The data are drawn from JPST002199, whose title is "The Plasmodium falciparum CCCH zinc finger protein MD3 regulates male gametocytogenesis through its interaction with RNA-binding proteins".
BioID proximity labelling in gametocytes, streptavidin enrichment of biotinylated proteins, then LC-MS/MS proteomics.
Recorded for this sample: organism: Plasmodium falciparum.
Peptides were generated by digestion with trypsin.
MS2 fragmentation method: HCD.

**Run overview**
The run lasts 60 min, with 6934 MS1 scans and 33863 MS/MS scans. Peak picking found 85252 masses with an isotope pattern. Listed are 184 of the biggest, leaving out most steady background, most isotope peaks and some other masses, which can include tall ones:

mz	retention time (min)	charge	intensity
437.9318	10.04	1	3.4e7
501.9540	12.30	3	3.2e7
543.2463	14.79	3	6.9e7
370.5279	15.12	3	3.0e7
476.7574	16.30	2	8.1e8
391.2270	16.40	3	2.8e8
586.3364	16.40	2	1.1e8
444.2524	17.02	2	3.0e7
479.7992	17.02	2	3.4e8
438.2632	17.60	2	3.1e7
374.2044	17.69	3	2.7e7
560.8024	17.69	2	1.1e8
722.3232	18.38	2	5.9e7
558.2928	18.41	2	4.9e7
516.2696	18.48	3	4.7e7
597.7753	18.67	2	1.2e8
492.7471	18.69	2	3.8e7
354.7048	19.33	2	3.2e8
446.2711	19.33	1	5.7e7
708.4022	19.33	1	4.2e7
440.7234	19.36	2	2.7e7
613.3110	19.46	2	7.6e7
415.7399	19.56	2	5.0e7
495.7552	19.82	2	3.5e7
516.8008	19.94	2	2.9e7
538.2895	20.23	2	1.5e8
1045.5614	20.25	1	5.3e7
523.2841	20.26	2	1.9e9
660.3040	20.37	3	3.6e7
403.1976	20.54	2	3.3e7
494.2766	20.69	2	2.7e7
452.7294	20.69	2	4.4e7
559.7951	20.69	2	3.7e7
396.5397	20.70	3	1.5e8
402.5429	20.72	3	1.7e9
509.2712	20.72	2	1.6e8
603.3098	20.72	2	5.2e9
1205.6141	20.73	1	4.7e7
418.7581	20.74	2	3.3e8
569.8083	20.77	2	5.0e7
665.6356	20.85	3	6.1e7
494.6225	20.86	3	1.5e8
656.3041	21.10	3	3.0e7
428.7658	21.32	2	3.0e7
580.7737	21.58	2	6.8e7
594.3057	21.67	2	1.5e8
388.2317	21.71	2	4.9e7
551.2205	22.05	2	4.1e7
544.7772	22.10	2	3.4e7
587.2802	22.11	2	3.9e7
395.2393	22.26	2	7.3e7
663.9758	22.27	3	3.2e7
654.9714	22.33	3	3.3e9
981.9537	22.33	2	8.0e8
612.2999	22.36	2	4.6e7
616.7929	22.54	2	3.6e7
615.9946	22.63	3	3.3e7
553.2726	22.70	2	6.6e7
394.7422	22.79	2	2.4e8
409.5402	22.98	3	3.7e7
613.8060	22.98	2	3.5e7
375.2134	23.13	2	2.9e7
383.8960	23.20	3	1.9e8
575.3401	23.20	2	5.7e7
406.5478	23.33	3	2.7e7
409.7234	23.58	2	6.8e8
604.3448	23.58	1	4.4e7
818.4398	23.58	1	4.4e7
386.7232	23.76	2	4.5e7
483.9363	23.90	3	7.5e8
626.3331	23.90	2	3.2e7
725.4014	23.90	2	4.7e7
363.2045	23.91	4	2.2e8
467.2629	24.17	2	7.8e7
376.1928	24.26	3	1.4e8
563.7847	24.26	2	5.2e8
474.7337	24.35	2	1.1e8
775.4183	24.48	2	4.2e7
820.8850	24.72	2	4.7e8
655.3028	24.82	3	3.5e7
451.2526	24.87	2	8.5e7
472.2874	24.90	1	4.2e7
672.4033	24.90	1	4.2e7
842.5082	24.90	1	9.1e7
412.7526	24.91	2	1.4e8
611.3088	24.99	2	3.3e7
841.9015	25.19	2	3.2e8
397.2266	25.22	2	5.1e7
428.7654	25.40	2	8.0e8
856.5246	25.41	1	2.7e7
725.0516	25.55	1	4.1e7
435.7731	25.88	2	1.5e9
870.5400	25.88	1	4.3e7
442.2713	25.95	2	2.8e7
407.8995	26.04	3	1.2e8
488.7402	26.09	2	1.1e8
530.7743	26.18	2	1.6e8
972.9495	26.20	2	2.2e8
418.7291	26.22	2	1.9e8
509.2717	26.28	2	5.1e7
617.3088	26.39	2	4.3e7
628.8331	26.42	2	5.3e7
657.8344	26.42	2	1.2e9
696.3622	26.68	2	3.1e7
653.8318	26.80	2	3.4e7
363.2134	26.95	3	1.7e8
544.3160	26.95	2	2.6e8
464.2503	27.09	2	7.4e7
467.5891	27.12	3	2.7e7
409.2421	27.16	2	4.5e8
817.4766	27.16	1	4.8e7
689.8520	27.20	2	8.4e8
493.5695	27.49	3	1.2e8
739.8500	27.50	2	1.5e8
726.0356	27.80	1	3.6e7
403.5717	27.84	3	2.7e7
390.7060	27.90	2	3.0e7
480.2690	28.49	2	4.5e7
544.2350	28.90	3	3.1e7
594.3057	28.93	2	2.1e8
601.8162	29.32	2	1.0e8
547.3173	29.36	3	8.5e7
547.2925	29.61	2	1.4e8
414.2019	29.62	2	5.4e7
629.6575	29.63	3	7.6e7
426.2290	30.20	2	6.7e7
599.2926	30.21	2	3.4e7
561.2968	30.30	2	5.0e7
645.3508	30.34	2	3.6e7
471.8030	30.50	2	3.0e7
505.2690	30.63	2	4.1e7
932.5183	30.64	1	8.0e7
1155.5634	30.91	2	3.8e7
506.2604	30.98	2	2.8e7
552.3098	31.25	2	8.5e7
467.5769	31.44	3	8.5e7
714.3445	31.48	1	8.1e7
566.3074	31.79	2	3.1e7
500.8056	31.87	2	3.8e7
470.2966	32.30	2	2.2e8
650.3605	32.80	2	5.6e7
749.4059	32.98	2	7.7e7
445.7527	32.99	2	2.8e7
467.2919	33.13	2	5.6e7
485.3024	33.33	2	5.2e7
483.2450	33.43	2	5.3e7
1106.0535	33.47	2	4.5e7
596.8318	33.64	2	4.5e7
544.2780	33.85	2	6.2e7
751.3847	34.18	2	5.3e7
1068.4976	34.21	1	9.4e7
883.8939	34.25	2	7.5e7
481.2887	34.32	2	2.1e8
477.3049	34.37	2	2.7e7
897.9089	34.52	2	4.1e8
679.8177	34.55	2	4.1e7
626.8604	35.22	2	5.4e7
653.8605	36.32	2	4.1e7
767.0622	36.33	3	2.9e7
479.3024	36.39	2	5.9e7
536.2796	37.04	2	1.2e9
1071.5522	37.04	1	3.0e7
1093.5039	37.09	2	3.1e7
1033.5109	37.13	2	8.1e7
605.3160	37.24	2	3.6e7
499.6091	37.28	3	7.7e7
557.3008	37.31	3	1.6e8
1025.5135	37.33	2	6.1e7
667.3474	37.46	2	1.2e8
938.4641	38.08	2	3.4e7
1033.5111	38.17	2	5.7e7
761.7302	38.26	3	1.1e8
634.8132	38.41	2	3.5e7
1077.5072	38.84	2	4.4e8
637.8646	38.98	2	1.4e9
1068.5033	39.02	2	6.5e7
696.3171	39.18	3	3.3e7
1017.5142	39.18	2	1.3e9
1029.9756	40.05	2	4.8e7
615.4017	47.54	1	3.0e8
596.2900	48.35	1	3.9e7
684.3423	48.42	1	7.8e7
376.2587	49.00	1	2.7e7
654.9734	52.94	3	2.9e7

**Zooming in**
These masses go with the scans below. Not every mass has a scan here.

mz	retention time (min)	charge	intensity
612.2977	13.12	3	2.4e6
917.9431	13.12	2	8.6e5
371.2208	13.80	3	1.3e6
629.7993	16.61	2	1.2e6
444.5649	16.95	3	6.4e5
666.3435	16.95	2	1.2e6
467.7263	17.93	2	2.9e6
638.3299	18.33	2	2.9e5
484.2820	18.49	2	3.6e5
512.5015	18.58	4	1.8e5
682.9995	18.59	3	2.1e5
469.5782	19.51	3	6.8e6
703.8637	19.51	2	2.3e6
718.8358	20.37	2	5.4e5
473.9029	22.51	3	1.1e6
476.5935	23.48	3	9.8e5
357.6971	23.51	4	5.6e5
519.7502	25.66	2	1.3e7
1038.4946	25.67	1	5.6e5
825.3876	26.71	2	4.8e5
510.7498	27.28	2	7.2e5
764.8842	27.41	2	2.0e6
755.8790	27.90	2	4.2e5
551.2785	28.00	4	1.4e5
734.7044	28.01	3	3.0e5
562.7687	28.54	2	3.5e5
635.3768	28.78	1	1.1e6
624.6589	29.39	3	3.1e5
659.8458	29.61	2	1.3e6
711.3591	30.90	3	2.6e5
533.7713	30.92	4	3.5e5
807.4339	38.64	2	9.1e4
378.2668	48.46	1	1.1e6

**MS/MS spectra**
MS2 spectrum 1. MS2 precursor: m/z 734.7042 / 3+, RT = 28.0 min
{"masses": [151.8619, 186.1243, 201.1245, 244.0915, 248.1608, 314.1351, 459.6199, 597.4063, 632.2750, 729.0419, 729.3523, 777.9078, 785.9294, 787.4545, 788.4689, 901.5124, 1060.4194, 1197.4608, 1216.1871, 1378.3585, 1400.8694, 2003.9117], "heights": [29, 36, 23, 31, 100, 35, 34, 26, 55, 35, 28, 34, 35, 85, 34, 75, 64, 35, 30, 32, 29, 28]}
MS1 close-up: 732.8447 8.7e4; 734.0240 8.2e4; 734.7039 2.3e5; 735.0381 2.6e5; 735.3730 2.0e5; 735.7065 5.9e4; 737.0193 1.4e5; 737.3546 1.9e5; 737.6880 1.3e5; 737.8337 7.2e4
Marked peaks:
244.0915 → internal-EN
248.1608 → y2
314.1351 → internal-PSE
632.2750 → b5
729.0419 → precursor-NH3³⁺
785.9294 → y14²⁺
787.4545 → y7
901.5124 → y8
1060.4194 → b9
Leading candidate: KENEMPSEDLKNPSELITK (confidence 0.90)

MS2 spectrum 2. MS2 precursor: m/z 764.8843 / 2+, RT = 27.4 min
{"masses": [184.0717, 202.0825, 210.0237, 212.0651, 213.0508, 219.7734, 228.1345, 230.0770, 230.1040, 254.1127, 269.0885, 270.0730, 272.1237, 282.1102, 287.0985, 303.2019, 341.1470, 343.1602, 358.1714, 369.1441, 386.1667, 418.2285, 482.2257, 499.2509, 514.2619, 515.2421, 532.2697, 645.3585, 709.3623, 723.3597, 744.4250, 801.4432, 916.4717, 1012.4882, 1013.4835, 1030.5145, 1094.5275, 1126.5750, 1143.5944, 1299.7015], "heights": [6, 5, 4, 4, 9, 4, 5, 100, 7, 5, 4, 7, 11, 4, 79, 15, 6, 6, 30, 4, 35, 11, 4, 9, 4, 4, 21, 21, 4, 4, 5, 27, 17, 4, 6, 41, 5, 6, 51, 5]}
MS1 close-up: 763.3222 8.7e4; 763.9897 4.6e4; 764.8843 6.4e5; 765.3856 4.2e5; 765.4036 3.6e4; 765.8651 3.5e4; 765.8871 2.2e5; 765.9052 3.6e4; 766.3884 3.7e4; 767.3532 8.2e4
Marked peaks:
202.0825 → a2
212.0651 → b2-H2O
213.0508 → b2-NH3
228.1345 → internal-IN
230.0770 → b2
269.0885 → b3-H2O
270.0730 → b3-NH3
272.1237 → internal-DGV
287.0985 → b3
303.2019 → y3
343.1602 → internal-IND
358.1714 → a4
369.1441 → b4-NH3
386.1667 → b4
418.2285 → y4
482.2257 → b5-NH3
499.2509 → b5
514.2619 → y5-H2O
515.2421 → y5-NH3
532.2697 → y5
645.3585 → y6
744.4250 → y7
801.4432 → y8
916.4717 → y9
1013.4835 → y10-NH3
1030.5145 → y10
1126.5750 → y11-NH3
1143.5944 → y11
Leading candidate: NDGVINDGVINDGVK (confidence 0.99)

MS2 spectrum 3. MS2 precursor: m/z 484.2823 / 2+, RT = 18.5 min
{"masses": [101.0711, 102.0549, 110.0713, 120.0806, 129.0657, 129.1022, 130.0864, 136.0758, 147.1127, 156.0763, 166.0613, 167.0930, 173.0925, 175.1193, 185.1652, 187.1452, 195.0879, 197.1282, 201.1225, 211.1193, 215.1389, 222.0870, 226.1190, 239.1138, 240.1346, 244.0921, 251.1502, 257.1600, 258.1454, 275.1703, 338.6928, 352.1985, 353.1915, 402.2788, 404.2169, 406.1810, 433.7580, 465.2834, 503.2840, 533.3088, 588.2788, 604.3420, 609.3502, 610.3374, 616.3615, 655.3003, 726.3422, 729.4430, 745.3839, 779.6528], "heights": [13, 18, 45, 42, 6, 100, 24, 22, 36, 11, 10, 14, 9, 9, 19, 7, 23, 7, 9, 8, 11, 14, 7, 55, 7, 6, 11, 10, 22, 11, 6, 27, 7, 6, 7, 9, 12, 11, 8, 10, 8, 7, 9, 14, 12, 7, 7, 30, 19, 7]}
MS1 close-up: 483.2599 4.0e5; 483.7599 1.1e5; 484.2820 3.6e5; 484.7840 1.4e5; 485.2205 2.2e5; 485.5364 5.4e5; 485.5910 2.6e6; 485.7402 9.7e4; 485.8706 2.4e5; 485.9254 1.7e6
Marked peaks:
101.0711 → immonium Q
102.0549 → immonium E
110.0713 → immonium H
129.1022 → y1-H2O
130.0864 → y1-NH3
147.1127 → y1
211.1193 → a2
239.1138 → b2
257.1600 → y2-H2O
258.1454 → y2-NH3
275.1703 → y2
352.1985 → b3
404.2169 → y3
433.7580 → y7²⁺
465.2834 → b4
503.2840 → y4
616.3615 → y5
729.4430 → y6
Leading candidate: THLLVEQK (confidence 0.99)

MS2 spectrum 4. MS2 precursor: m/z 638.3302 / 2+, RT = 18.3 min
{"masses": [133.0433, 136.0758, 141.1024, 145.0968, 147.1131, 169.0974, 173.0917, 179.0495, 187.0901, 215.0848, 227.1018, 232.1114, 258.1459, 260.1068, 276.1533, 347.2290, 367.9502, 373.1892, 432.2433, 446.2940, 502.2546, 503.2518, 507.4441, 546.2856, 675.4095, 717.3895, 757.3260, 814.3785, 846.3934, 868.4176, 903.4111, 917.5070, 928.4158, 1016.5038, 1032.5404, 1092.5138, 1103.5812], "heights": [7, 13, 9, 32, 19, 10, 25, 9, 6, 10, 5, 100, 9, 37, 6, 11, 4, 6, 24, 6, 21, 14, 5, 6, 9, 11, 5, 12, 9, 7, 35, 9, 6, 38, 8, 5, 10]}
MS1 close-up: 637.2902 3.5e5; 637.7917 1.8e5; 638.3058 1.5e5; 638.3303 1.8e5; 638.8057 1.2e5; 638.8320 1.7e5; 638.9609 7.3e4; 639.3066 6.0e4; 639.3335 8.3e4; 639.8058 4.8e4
Marked peaks:
145.0968 → a2
147.1131 → y1
173.0917 → b2
347.2290 → y3
446.2940 → y4
675.4095 → y6
917.5070 → y8
1032.5404 → y9
1103.5812 → y10
Leading candidate: TAADNQTQVSIK (confidence 0.99)

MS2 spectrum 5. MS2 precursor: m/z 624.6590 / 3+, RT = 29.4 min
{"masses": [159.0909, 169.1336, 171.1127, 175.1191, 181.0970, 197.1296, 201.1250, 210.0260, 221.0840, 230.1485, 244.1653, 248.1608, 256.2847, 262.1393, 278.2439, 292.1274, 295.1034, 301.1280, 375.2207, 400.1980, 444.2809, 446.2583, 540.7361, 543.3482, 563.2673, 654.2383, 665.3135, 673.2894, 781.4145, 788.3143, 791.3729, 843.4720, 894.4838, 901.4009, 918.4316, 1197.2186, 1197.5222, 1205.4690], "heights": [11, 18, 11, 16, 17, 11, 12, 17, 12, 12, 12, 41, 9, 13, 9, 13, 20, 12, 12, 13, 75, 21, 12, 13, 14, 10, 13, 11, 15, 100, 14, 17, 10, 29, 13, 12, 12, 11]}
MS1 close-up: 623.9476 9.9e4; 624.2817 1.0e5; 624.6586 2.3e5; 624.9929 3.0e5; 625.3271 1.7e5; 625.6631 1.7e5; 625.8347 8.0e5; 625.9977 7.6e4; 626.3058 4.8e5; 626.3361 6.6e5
Marked peaks:
159.0909 → immonium W
169.1336 → internal-VP-CO
197.1296 → internal-VP
201.1250 → internal-VT
230.1485 → y2-H2O
248.1608 → y2
301.1280 → internal-NW
400.1980 → internal-NWV
444.2809 → y4
543.3482 → y5
563.2673 → b11-H2O²⁺
665.3135 → b12²⁺
673.2894 → b7
788.3143 → b8
843.4720 → y7
901.4009 → b9
Leading candidate: GRGSAEDDLKNWVPVTK (confidence 0.90)

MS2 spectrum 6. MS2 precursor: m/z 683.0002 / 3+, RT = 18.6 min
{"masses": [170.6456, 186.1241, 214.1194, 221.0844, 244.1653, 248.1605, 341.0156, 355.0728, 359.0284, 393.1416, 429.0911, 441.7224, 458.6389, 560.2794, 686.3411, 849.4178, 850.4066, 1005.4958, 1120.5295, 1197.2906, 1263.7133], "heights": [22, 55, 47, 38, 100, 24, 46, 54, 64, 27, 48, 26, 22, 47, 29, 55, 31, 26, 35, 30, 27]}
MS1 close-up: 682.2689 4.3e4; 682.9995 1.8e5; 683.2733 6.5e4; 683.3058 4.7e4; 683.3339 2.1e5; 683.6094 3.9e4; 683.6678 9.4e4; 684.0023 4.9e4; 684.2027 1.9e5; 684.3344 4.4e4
Marked peaks:
186.1241 → b3²⁺
244.1653 → y2
393.1416 → internal-YND
686.3411 → y6
849.4178 → y7
1005.4958 → y9
1120.5295 → y10
Leading candidate: KKNDNNNVDGVYNDNVPK (confidence 0.90)

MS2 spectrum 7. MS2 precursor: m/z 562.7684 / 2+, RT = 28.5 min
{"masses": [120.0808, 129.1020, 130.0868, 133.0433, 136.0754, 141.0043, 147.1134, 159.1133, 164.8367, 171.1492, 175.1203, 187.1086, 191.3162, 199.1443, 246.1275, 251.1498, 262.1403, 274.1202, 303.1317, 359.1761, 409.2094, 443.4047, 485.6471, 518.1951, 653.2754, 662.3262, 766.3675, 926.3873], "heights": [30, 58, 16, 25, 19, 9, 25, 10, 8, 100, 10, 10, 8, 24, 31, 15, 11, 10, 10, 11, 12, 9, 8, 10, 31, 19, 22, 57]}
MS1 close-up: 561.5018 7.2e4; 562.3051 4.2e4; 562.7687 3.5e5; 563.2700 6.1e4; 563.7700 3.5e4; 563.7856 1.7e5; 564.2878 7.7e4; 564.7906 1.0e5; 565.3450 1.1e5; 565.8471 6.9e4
Marked peaks:
120.0808 → immonium F
129.1020 → y1-H2O
130.0868 → y1-NH3
133.0433 → immonium C(cam)
147.1134 → y1
171.1492 → a2
199.1443 → b2
246.1275 → internal-C(cam)I-CO
262.1403 → y2
274.1202 → internal-C(cam)I
359.1761 → b3
409.2094 → y3
518.1951 → internal-C(cam)IDE
653.2754 → y5
766.3675 → y6
926.3873 → y7
Leading candidate: VVC(cam)IDEFDK (confidence 0.99)

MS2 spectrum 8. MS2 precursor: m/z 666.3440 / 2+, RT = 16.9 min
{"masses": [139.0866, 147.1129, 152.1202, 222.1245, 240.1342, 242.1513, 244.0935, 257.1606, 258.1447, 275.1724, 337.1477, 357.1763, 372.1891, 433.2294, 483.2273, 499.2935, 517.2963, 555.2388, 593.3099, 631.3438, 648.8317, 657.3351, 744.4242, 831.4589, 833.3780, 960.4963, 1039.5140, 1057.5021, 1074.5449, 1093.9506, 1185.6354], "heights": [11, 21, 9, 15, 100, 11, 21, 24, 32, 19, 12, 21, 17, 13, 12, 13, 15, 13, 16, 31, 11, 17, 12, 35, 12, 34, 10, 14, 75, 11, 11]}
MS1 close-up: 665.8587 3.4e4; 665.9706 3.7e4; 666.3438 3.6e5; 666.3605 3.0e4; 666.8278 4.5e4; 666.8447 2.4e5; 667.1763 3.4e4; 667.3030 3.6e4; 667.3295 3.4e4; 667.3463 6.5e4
Marked peaks:
147.1129 → y1
240.1342 → b2-H2O
242.1513 → internal-LQ
244.0935 → internal-NE
257.1606 → y2-H2O
258.1447 → b2
275.1724 → y2
357.1763 → internal-INE
372.1891 → b3
483.2273 → b4-H2O
499.2935 → y4-H2O
517.2963 → y4
593.3099 → y10-NH3²⁺
631.3438 → y5
657.3351 → precursor-H2O²⁺
744.4242 → y6
831.4589 → y7
960.4963 → y8
1039.5140 → b9-H2O
1057.5021 → b9
1074.5449 → y9
Leading candidate: EKNESINELQK (confidence 0.99)

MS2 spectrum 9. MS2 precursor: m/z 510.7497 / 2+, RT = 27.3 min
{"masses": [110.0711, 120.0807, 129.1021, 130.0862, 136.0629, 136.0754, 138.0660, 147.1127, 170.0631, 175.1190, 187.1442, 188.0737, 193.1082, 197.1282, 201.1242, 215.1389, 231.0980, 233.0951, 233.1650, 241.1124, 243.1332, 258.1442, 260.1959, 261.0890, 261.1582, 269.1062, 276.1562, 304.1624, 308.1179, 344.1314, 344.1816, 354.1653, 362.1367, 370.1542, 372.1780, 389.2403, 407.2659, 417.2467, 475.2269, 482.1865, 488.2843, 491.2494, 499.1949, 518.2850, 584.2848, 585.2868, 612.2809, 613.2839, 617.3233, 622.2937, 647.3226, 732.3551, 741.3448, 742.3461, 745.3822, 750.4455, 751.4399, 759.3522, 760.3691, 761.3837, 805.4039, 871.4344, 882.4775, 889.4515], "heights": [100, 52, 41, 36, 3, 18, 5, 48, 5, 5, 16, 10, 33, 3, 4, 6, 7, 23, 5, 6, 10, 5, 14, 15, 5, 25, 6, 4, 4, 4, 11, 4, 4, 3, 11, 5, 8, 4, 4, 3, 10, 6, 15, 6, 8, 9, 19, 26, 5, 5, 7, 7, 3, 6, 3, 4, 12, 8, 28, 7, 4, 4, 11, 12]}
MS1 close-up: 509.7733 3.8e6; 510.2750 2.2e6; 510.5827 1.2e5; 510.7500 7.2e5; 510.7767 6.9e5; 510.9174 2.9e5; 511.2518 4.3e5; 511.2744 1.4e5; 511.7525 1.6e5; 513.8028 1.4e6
Marked peaks:
129.1021 → y1-H2O
130.0862 → y1-NH3
147.1127 → y1
233.0951 → a2
258.1442 → y2-H2O
261.0890 → b2
276.1562 → y2
354.1653 → internal-ELE-H2O
372.1780 → internal-ELE
389.2403 → y3
518.2850 → y4
647.3226 → y5
871.4344 → y7-H2O
889.4515 → y7
Leading candidate: MELEELEK (confidence 0.99)
Probable second peptide in the scan: HMTEIFIK, charge 2, m/z 509.77; its peaks: y2 260.1959, b2 269.1062, b3 370.1542, y3 407.2659, b4 499.1949, b5 612.2809, b6 759.3522

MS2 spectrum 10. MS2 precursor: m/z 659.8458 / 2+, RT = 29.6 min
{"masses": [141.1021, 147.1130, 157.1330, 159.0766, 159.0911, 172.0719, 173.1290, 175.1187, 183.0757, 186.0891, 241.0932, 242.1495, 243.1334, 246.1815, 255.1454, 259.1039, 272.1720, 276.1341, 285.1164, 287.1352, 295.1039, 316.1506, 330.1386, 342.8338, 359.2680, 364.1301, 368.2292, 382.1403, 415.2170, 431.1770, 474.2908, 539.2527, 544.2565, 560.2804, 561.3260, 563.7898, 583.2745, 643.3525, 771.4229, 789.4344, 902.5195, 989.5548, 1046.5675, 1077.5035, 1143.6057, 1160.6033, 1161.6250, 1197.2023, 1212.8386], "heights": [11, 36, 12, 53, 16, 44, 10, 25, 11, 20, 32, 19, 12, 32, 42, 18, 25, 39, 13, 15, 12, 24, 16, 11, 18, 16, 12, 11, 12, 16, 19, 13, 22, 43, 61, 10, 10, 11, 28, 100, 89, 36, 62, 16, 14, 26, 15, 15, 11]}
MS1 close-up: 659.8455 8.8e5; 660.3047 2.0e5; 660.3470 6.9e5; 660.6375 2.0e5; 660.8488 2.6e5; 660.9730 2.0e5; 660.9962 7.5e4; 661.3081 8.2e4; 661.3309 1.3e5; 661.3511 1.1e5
Marked peaks:
147.1130 → y1
159.0766 → b2
172.0719 → internal-NG
186.0891 → internal-AN
241.0932 → internal-NGS-H2O
243.1334 → internal-LE
246.1815 → y2
259.1039 → internal-NGS
316.1506 → internal-EVS
330.1386 → b4
359.2680 → y3
415.2170 → internal-VSDI
431.1770 → internal-EVSD
474.2908 → y4
561.3260 → y5
771.4229 → y7-H2O
789.4344 → y7
902.5195 → y8
989.5548 → y9
1046.5675 → y10
1143.6057 → y11-NH3
1160.6033 → y11
Leading candidate: SANGSLEVSDIVK (confidence 0.99)

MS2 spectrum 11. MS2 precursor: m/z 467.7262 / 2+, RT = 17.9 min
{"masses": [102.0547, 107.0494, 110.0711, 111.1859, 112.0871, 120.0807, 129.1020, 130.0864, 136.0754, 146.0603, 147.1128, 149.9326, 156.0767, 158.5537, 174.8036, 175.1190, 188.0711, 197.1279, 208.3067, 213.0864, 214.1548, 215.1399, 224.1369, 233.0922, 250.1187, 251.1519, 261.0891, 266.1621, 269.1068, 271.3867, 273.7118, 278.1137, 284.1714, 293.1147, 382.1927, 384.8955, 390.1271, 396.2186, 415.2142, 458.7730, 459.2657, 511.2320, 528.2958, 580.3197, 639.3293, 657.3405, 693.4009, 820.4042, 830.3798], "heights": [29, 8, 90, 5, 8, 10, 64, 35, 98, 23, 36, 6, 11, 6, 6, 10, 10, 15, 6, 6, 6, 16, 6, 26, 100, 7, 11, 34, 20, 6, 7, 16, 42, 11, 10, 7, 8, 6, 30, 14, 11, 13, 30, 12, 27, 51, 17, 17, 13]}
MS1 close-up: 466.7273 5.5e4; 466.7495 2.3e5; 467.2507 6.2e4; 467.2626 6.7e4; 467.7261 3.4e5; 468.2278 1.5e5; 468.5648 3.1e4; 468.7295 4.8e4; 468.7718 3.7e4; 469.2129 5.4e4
Marked peaks:
102.0547 → immonium E
110.0711 → immonium H
129.1020 → y1-H2O
130.0864 → y1-NH3
136.0754 → immonium Y
147.1128 → y1
250.1187 → a2
261.0891 → b2-NH3
266.1621 → y2-H2O
269.1068 → internal-MH
278.1137 → b2
284.1714 → y2
293.1147 → internal-YE
382.1927 → internal-IMH
390.1271 → b3-NH3
415.2142 → y3
511.2320 → internal-EIMH
528.2958 → y4
639.3293 → y5-H2O
657.3405 → y5
820.4042 → y6
Leading candidate: NYEIMHK (confidence 0.99)

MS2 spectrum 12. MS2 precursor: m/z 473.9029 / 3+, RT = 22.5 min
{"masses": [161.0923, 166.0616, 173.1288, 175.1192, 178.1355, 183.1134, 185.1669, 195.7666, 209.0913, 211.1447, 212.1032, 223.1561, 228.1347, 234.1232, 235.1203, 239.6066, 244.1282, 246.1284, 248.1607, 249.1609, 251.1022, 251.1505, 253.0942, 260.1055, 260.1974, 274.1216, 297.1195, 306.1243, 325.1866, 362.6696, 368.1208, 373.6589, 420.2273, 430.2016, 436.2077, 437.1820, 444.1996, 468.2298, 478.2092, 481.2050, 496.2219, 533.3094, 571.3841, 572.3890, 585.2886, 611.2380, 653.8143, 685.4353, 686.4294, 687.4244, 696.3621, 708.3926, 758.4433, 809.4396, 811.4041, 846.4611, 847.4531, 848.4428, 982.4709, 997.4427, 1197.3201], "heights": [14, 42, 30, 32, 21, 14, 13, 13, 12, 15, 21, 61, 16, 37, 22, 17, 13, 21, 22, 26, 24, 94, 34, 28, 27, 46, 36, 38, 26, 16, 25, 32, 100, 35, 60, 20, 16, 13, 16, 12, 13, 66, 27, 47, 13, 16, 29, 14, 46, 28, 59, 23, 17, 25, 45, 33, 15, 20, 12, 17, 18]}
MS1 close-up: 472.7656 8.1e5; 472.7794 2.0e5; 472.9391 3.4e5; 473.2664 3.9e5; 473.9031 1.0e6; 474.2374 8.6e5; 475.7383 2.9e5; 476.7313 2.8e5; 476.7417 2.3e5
Marked peaks:
223.1561 → a2
251.1505 → b2
260.1974 → y2
362.6696 → b6²⁺
368.1208 → internal-HDD
420.2273 → y3
436.2077 → y10³⁺
444.1996 → b7²⁺
468.2298 → precursor-NH3³⁺
481.2050 → b4
533.3094 → y4
585.2886 → y9²⁺
653.8143 → y10²⁺
811.4041 → y6
982.4709 → b8-H2O
Leading candidate: LHDDKDYIC(cam)LK (confidence 0.99)

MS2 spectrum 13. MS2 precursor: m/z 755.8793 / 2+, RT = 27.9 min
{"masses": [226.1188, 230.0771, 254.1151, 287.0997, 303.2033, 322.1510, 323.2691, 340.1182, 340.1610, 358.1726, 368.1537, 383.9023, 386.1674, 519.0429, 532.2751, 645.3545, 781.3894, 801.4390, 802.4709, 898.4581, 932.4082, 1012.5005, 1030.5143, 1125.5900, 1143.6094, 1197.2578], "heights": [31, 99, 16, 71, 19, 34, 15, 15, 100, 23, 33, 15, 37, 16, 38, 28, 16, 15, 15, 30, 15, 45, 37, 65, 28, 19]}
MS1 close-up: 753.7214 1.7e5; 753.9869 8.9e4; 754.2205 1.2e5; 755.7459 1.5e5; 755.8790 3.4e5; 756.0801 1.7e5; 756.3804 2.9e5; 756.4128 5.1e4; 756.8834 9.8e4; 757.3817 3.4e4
Compared with scan 2, the neutral mass is about 18.01 Da lighter. The peaks in common include scan 2's b2, b3, b4, y3, y5, y6 and y8. Shifted by that mass: that scan's y9 to 898.4581, y10 to 1012.5005, y11 to 1125.5900.
Marked peaks:
230.0771 → b2
254.1151 → internal-D(-h2o)GV
287.0997 → b3
303.2033 → y3
358.1726 → a4
368.1537 → b4-H2O
386.1674 → b4
532.2751 → y5
645.3545 → y6
801.4390 → y8
898.4581 → y9
1012.5005 → y10
1125.5900 → y11
Leading candidate: NDGVIND(-h2o)GVINDGVK (confidence 0.90)

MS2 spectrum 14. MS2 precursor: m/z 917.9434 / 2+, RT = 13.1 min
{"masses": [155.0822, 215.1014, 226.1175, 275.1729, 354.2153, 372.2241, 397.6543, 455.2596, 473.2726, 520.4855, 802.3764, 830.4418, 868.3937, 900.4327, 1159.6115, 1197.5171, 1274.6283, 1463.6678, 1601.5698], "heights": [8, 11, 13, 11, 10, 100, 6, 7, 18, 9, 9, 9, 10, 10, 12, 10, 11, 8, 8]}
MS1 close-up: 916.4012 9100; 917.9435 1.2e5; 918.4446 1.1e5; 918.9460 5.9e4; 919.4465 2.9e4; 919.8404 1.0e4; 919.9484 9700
Marked peaks:
155.0822 → internal-PG
215.1014 → b2
226.1175 → internal-PGA
275.1729 → y3
354.2153 → y4-H2O
372.2241 → y4
455.2596 → y5-H2O
473.2726 → y5
802.3764 → y17-NH3²⁺
830.4418 → y9
868.3937 → y18²⁺
900.4327 → y10-NH3
1159.6115 → y12
1274.6283 → y13
1463.6678 → b15
Leading candidate: VDSTSADNKSTNAATPGAK (confidence 0.90)

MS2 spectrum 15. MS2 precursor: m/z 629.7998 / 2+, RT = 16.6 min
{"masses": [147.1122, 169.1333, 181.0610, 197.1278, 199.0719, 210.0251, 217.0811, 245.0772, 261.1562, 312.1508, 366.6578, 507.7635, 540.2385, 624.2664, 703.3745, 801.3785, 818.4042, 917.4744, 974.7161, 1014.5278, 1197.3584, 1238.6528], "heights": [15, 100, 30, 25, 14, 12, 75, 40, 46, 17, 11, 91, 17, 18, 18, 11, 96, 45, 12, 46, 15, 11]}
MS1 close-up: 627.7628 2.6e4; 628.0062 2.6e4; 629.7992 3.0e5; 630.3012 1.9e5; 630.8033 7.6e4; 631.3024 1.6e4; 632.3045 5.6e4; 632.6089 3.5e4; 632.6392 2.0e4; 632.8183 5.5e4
Marked peaks:
147.1122 → y1
169.1333 → internal-PV-CO
197.1278 → internal-PV
217.0811 → a2
245.0772 → b2
261.1562 → y2
507.7635 → y9²⁺
540.2385 → internal-PVDNN
703.3745 → y6
801.3785 → y7-NH3
818.4042 → y7
917.4744 → y8
1014.5278 → y9
Leading candidate: DEPVDNNTINK (confidence 0.99)

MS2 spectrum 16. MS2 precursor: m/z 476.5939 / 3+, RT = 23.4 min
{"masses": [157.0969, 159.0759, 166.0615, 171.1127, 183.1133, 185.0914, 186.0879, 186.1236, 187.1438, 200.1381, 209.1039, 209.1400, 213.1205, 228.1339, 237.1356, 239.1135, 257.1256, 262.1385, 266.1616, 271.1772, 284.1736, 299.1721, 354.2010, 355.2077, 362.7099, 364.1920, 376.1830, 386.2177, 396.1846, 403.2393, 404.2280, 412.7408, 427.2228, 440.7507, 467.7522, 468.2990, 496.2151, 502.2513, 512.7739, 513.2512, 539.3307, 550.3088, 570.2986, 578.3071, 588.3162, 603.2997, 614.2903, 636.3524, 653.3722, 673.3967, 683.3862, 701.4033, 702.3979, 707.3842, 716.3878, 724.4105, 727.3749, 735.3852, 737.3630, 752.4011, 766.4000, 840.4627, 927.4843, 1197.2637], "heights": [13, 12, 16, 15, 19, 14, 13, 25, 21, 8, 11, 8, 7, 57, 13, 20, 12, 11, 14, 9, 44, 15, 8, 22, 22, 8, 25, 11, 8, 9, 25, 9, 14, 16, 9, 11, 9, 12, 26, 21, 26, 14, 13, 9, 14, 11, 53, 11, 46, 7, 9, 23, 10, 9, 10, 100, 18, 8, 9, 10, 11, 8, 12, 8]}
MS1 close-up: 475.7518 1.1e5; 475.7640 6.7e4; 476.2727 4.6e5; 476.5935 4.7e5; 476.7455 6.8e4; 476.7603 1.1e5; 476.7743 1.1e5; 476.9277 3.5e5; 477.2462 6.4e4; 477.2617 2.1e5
Marked peaks:
257.1256 → y4²⁺
262.1385 → y2
364.1920 → y6²⁺
376.1830 → y3
386.2177 → b4-H2O
404.2280 → b4
496.2151 → y4-NH3
512.7739 → y9²⁺
513.2512 → y4
570.2986 → b6-H2O
588.3162 → b6
614.2903 → y5
683.3862 → b7-H2O
701.4033 → b7
727.3749 → y6
840.4627 → y7
927.4843 → y8
Leading candidate: AGKFPSLITHNDK (confidence 0.99)

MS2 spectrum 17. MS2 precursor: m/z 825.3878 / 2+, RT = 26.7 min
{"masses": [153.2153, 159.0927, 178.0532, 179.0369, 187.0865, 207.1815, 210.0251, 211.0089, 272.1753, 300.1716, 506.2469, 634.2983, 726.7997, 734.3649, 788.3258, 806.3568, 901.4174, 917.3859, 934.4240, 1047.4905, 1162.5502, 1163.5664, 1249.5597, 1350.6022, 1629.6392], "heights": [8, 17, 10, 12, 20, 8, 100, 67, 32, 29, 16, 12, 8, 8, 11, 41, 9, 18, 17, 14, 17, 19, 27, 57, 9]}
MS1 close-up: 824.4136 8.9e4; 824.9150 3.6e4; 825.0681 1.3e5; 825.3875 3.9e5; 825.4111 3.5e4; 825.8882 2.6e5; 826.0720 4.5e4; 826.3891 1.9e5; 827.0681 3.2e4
Marked peaks:
159.0927 → immonium W
272.1753 → a2
300.1716 → b2
506.2469 → y4
634.2983 → y5
806.3568 → y7
917.3859 → y8-NH3
934.4240 → y8
1047.4905 → y9
1249.5597 → y11
1350.6022 → y12
Leading candidate: LWTSDLQGDQTEEK (confidence 0.99)

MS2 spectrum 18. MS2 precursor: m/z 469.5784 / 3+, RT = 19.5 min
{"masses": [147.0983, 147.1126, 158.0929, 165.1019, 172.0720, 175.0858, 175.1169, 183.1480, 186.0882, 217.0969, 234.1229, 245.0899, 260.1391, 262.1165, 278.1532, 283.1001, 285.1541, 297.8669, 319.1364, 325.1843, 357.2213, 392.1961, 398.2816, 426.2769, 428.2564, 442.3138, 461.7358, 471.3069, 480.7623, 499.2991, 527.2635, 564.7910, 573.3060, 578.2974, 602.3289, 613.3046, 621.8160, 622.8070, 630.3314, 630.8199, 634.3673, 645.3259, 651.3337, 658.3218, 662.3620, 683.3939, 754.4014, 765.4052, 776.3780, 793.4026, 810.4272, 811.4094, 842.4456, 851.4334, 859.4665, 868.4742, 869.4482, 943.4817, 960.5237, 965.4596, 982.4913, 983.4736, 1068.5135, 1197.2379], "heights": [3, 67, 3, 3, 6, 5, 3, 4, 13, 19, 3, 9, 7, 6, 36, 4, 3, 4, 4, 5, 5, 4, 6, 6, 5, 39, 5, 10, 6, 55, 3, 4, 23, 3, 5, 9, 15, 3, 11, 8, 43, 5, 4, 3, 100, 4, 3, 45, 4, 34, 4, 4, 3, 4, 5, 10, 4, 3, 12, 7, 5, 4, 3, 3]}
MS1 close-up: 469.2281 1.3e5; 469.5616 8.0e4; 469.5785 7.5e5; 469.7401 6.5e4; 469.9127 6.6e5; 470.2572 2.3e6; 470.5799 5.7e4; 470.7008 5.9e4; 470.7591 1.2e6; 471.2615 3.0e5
Marked peaks:
147.1126 → y1
234.1229 → a2
245.0899 → b2-NH3
260.1391 → y2-H2O
262.1165 → b2
278.1532 → y2
319.1364 → b3
325.1843 → internal-PIN
392.1961 → y3
480.7623 → y8²⁺
564.7910 → y10-NH3²⁺
573.3060 → y10²⁺
602.3289 → y5
621.8160 → b11-H2O²⁺
630.3314 → y11²⁺
630.8199 → b11²⁺
842.4456 → y7-NH3
859.4665 → y7
943.4817 → y8-NH3
960.5237 → y8
Leading candidate: FNGQTTRPINMK (confidence 0.99)

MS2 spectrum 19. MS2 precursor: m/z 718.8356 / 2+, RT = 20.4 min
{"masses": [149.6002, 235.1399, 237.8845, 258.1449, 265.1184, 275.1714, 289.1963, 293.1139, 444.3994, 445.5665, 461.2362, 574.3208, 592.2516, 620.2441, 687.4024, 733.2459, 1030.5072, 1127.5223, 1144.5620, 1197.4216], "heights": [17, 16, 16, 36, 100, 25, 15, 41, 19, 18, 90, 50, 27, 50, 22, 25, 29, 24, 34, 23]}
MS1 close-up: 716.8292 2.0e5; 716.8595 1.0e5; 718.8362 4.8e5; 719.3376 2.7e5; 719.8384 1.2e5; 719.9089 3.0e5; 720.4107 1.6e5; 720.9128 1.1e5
Marked peaks:
258.1449 → y2-NH3
265.1184 → a2
275.1714 → y2
293.1139 → b2
461.2362 → y4
574.3208 → y5
687.4024 → y6
733.2459 → b6-NH3
1144.5620 → y10
Leading candidate: YENNNDIIGEQK (confidence 0.99)

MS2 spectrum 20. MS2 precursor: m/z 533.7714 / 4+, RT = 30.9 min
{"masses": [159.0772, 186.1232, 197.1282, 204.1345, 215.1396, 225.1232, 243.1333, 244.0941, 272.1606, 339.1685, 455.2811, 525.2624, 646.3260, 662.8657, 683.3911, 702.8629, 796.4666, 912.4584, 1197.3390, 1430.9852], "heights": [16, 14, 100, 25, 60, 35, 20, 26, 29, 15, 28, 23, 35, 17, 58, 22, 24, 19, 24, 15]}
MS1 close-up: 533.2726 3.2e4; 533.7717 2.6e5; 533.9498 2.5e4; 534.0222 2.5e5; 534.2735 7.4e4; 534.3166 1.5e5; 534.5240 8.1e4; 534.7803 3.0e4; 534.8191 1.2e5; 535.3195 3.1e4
Marked peaks:
186.1232 → y2-H2O
204.1345 → y2
215.1396 → a2
225.1232 → b2-H2O
243.1333 → b2
525.2624 → y9²⁺
646.3260 → y11²⁺
702.8629 → y12²⁺
912.4584 → y8
Leading candidate: ELEINEILEHHDVNKDGK (confidence 0.90)

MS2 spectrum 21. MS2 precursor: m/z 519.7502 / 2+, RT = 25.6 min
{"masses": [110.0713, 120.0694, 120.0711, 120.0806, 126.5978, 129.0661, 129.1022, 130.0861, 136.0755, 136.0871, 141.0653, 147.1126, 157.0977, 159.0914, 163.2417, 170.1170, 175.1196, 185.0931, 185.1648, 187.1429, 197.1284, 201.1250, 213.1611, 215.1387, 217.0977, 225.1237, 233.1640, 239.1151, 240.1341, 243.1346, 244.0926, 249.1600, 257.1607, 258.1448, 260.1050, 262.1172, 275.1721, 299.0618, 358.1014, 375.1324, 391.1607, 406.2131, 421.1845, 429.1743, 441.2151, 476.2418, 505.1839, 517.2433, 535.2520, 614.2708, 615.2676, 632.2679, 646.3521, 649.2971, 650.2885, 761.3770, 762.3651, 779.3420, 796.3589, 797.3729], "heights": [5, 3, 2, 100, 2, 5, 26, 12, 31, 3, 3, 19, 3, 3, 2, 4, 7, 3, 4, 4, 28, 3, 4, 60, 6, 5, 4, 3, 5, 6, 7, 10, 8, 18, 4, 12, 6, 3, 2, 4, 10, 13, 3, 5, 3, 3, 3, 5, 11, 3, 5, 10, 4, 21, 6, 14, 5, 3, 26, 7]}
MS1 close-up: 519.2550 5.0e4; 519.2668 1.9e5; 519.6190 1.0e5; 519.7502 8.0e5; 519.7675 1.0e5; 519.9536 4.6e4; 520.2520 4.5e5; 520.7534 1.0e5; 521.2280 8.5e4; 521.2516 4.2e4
Marked peaks:
120.0806 → immonium F
129.1022 → y1-H2O
130.0861 → y1-NH3
147.1126 → y1
215.1387 → a2
225.1237 → b2-H2O
243.1346 → b2
244.0926 → internal-NE
257.1607 → y2-H2O
258.1448 → y2-NH3
260.1050 → internal-MQ
262.1172 → internal-FN
275.1721 → y2
375.1324 → internal-NEM
391.1607 → internal-FNE
406.2131 → y3
517.2433 → y4-H2O
535.2520 → y4
615.2676 → b5-H2O
632.2679 → y5-NH3
649.2971 → y5
779.3420 → y6-NH3
796.3589 → y6
Leading candidate: ELFNEMQK (confidence 0.99)

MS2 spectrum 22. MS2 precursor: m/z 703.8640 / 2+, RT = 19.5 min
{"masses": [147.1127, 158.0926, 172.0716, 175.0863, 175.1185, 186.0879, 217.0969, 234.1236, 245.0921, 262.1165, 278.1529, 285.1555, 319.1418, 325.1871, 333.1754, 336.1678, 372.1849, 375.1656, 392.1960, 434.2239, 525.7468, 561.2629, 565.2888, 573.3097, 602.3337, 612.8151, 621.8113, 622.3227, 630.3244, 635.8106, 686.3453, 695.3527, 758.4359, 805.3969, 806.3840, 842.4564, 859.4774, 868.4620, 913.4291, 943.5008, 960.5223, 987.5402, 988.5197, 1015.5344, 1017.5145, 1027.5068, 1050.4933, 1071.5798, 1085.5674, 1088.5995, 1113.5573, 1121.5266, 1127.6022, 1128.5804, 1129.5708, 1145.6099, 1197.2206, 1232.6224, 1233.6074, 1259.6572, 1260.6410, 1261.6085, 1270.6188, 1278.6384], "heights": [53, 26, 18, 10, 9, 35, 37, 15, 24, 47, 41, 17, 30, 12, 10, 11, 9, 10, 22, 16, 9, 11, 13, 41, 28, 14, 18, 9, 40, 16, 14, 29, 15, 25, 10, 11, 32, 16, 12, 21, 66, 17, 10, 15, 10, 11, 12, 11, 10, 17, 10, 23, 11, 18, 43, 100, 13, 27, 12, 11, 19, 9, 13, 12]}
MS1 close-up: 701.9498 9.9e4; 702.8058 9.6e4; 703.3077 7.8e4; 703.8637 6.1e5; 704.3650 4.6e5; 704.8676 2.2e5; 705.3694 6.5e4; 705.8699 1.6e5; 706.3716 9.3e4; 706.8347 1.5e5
Same neutral mass as scan 18, at another charge and at about the same time. Recurring here: scan 18's y1, y2, y3, y5, y7, y8, y10²⁺ and y11²⁺.
Marked peaks:
147.1127 → y1
158.0926 → internal-GQ-CO
172.0716 → internal-NG
186.0879 → internal-GQ
234.1236 → a2
245.0921 → b2-NH3
262.1165 → b2
278.1529 → y2
319.1418 → b3
325.1871 → internal-PIN
375.1656 → y3-NH3
392.1960 → y3
565.2888 → b10²⁺
573.3097 → y10²⁺
602.3337 → y5
621.8113 → b11-H2O²⁺
630.3244 → y11²⁺
695.3527 → precursor-NH3²⁺
758.4359 → y6
805.3969 → b7
842.4564 → y7-NH3
859.4774 → y7
943.5008 → y8-NH3
960.5223 → y8
987.5402 → a9
1015.5344 → b9
1071.5798 → y9-NH3
1088.5995 → y9
1127.6022 → y10-H2O
1128.5804 → y10-NH3
1129.5708 → b10
1145.6099 → y10
1259.6572 → y11
Leading candidate: FNGQTTRPINMK (confidence 0.99)

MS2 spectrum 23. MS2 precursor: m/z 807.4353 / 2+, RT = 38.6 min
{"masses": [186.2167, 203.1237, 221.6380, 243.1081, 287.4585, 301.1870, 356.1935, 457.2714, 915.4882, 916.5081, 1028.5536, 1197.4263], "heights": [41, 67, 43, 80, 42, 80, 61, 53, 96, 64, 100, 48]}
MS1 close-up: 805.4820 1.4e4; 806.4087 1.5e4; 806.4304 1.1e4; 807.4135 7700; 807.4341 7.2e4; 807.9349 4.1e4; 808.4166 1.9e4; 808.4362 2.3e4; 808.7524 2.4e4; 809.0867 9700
Marked peaks:
203.1237 → a2
243.1081 → internal-NQ
301.1870 → y3
356.1935 → internal-NQL
457.2714 → y5
915.4882 → y9
1028.5536 → y10
Leading candidate: VMNQLLTEIDGVGPK (confidence 0.75)

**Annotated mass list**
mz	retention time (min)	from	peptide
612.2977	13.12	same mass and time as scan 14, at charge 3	VDSTSADNKSTNAATPGAK
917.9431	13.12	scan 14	VDSTSADNKSTNAATPGAK
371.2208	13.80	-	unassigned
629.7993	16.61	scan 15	DEPVDNNTINK
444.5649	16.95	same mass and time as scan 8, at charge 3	EKNESINELQK
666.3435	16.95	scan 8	EKNESINELQK
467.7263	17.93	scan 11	NYEIMHK
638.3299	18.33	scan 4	TAADNQTQVSIK
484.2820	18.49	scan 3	THLLVEQK
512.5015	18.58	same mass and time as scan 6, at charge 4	KKNDNNNVDGVYNDNVPK
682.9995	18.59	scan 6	KKNDNNNVDGVYNDNVPK
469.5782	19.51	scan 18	FNGQTTRPINMK
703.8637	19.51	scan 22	FNGQTTRPINMK
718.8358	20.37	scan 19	YENNNDIIGEQK
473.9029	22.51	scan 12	LHDDKDYIC(cam)LK
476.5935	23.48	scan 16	AGKFPSLITHNDK
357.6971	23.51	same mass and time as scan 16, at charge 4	AGKFPSLITHNDK
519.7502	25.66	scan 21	ELFNEMQK
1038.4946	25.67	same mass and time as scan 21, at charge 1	ELFNEMQK
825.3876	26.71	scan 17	LWTSDLQGDQTEEK
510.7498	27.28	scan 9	MELEELEK
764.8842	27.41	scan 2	NDGVINDGVINDGVK
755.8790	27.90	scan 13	NDGVIND(-h2o)GVINDGVK
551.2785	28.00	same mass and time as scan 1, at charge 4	KENEMPSEDLKNPSELITK
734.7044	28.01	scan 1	KENEMPSEDLKNPSELITK
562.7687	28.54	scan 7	VVC(cam)IDEFDK
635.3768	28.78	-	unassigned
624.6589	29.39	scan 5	GRGSAEDDLKNWVPVTK
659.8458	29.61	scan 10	SANGSLEVSDIVK
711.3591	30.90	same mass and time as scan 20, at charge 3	ELEINEILEHHDVNKDGK
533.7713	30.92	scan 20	ELEINEILEHHDVNKDGK
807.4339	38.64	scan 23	VMNQLLTEIDGVGPK (uncertain)
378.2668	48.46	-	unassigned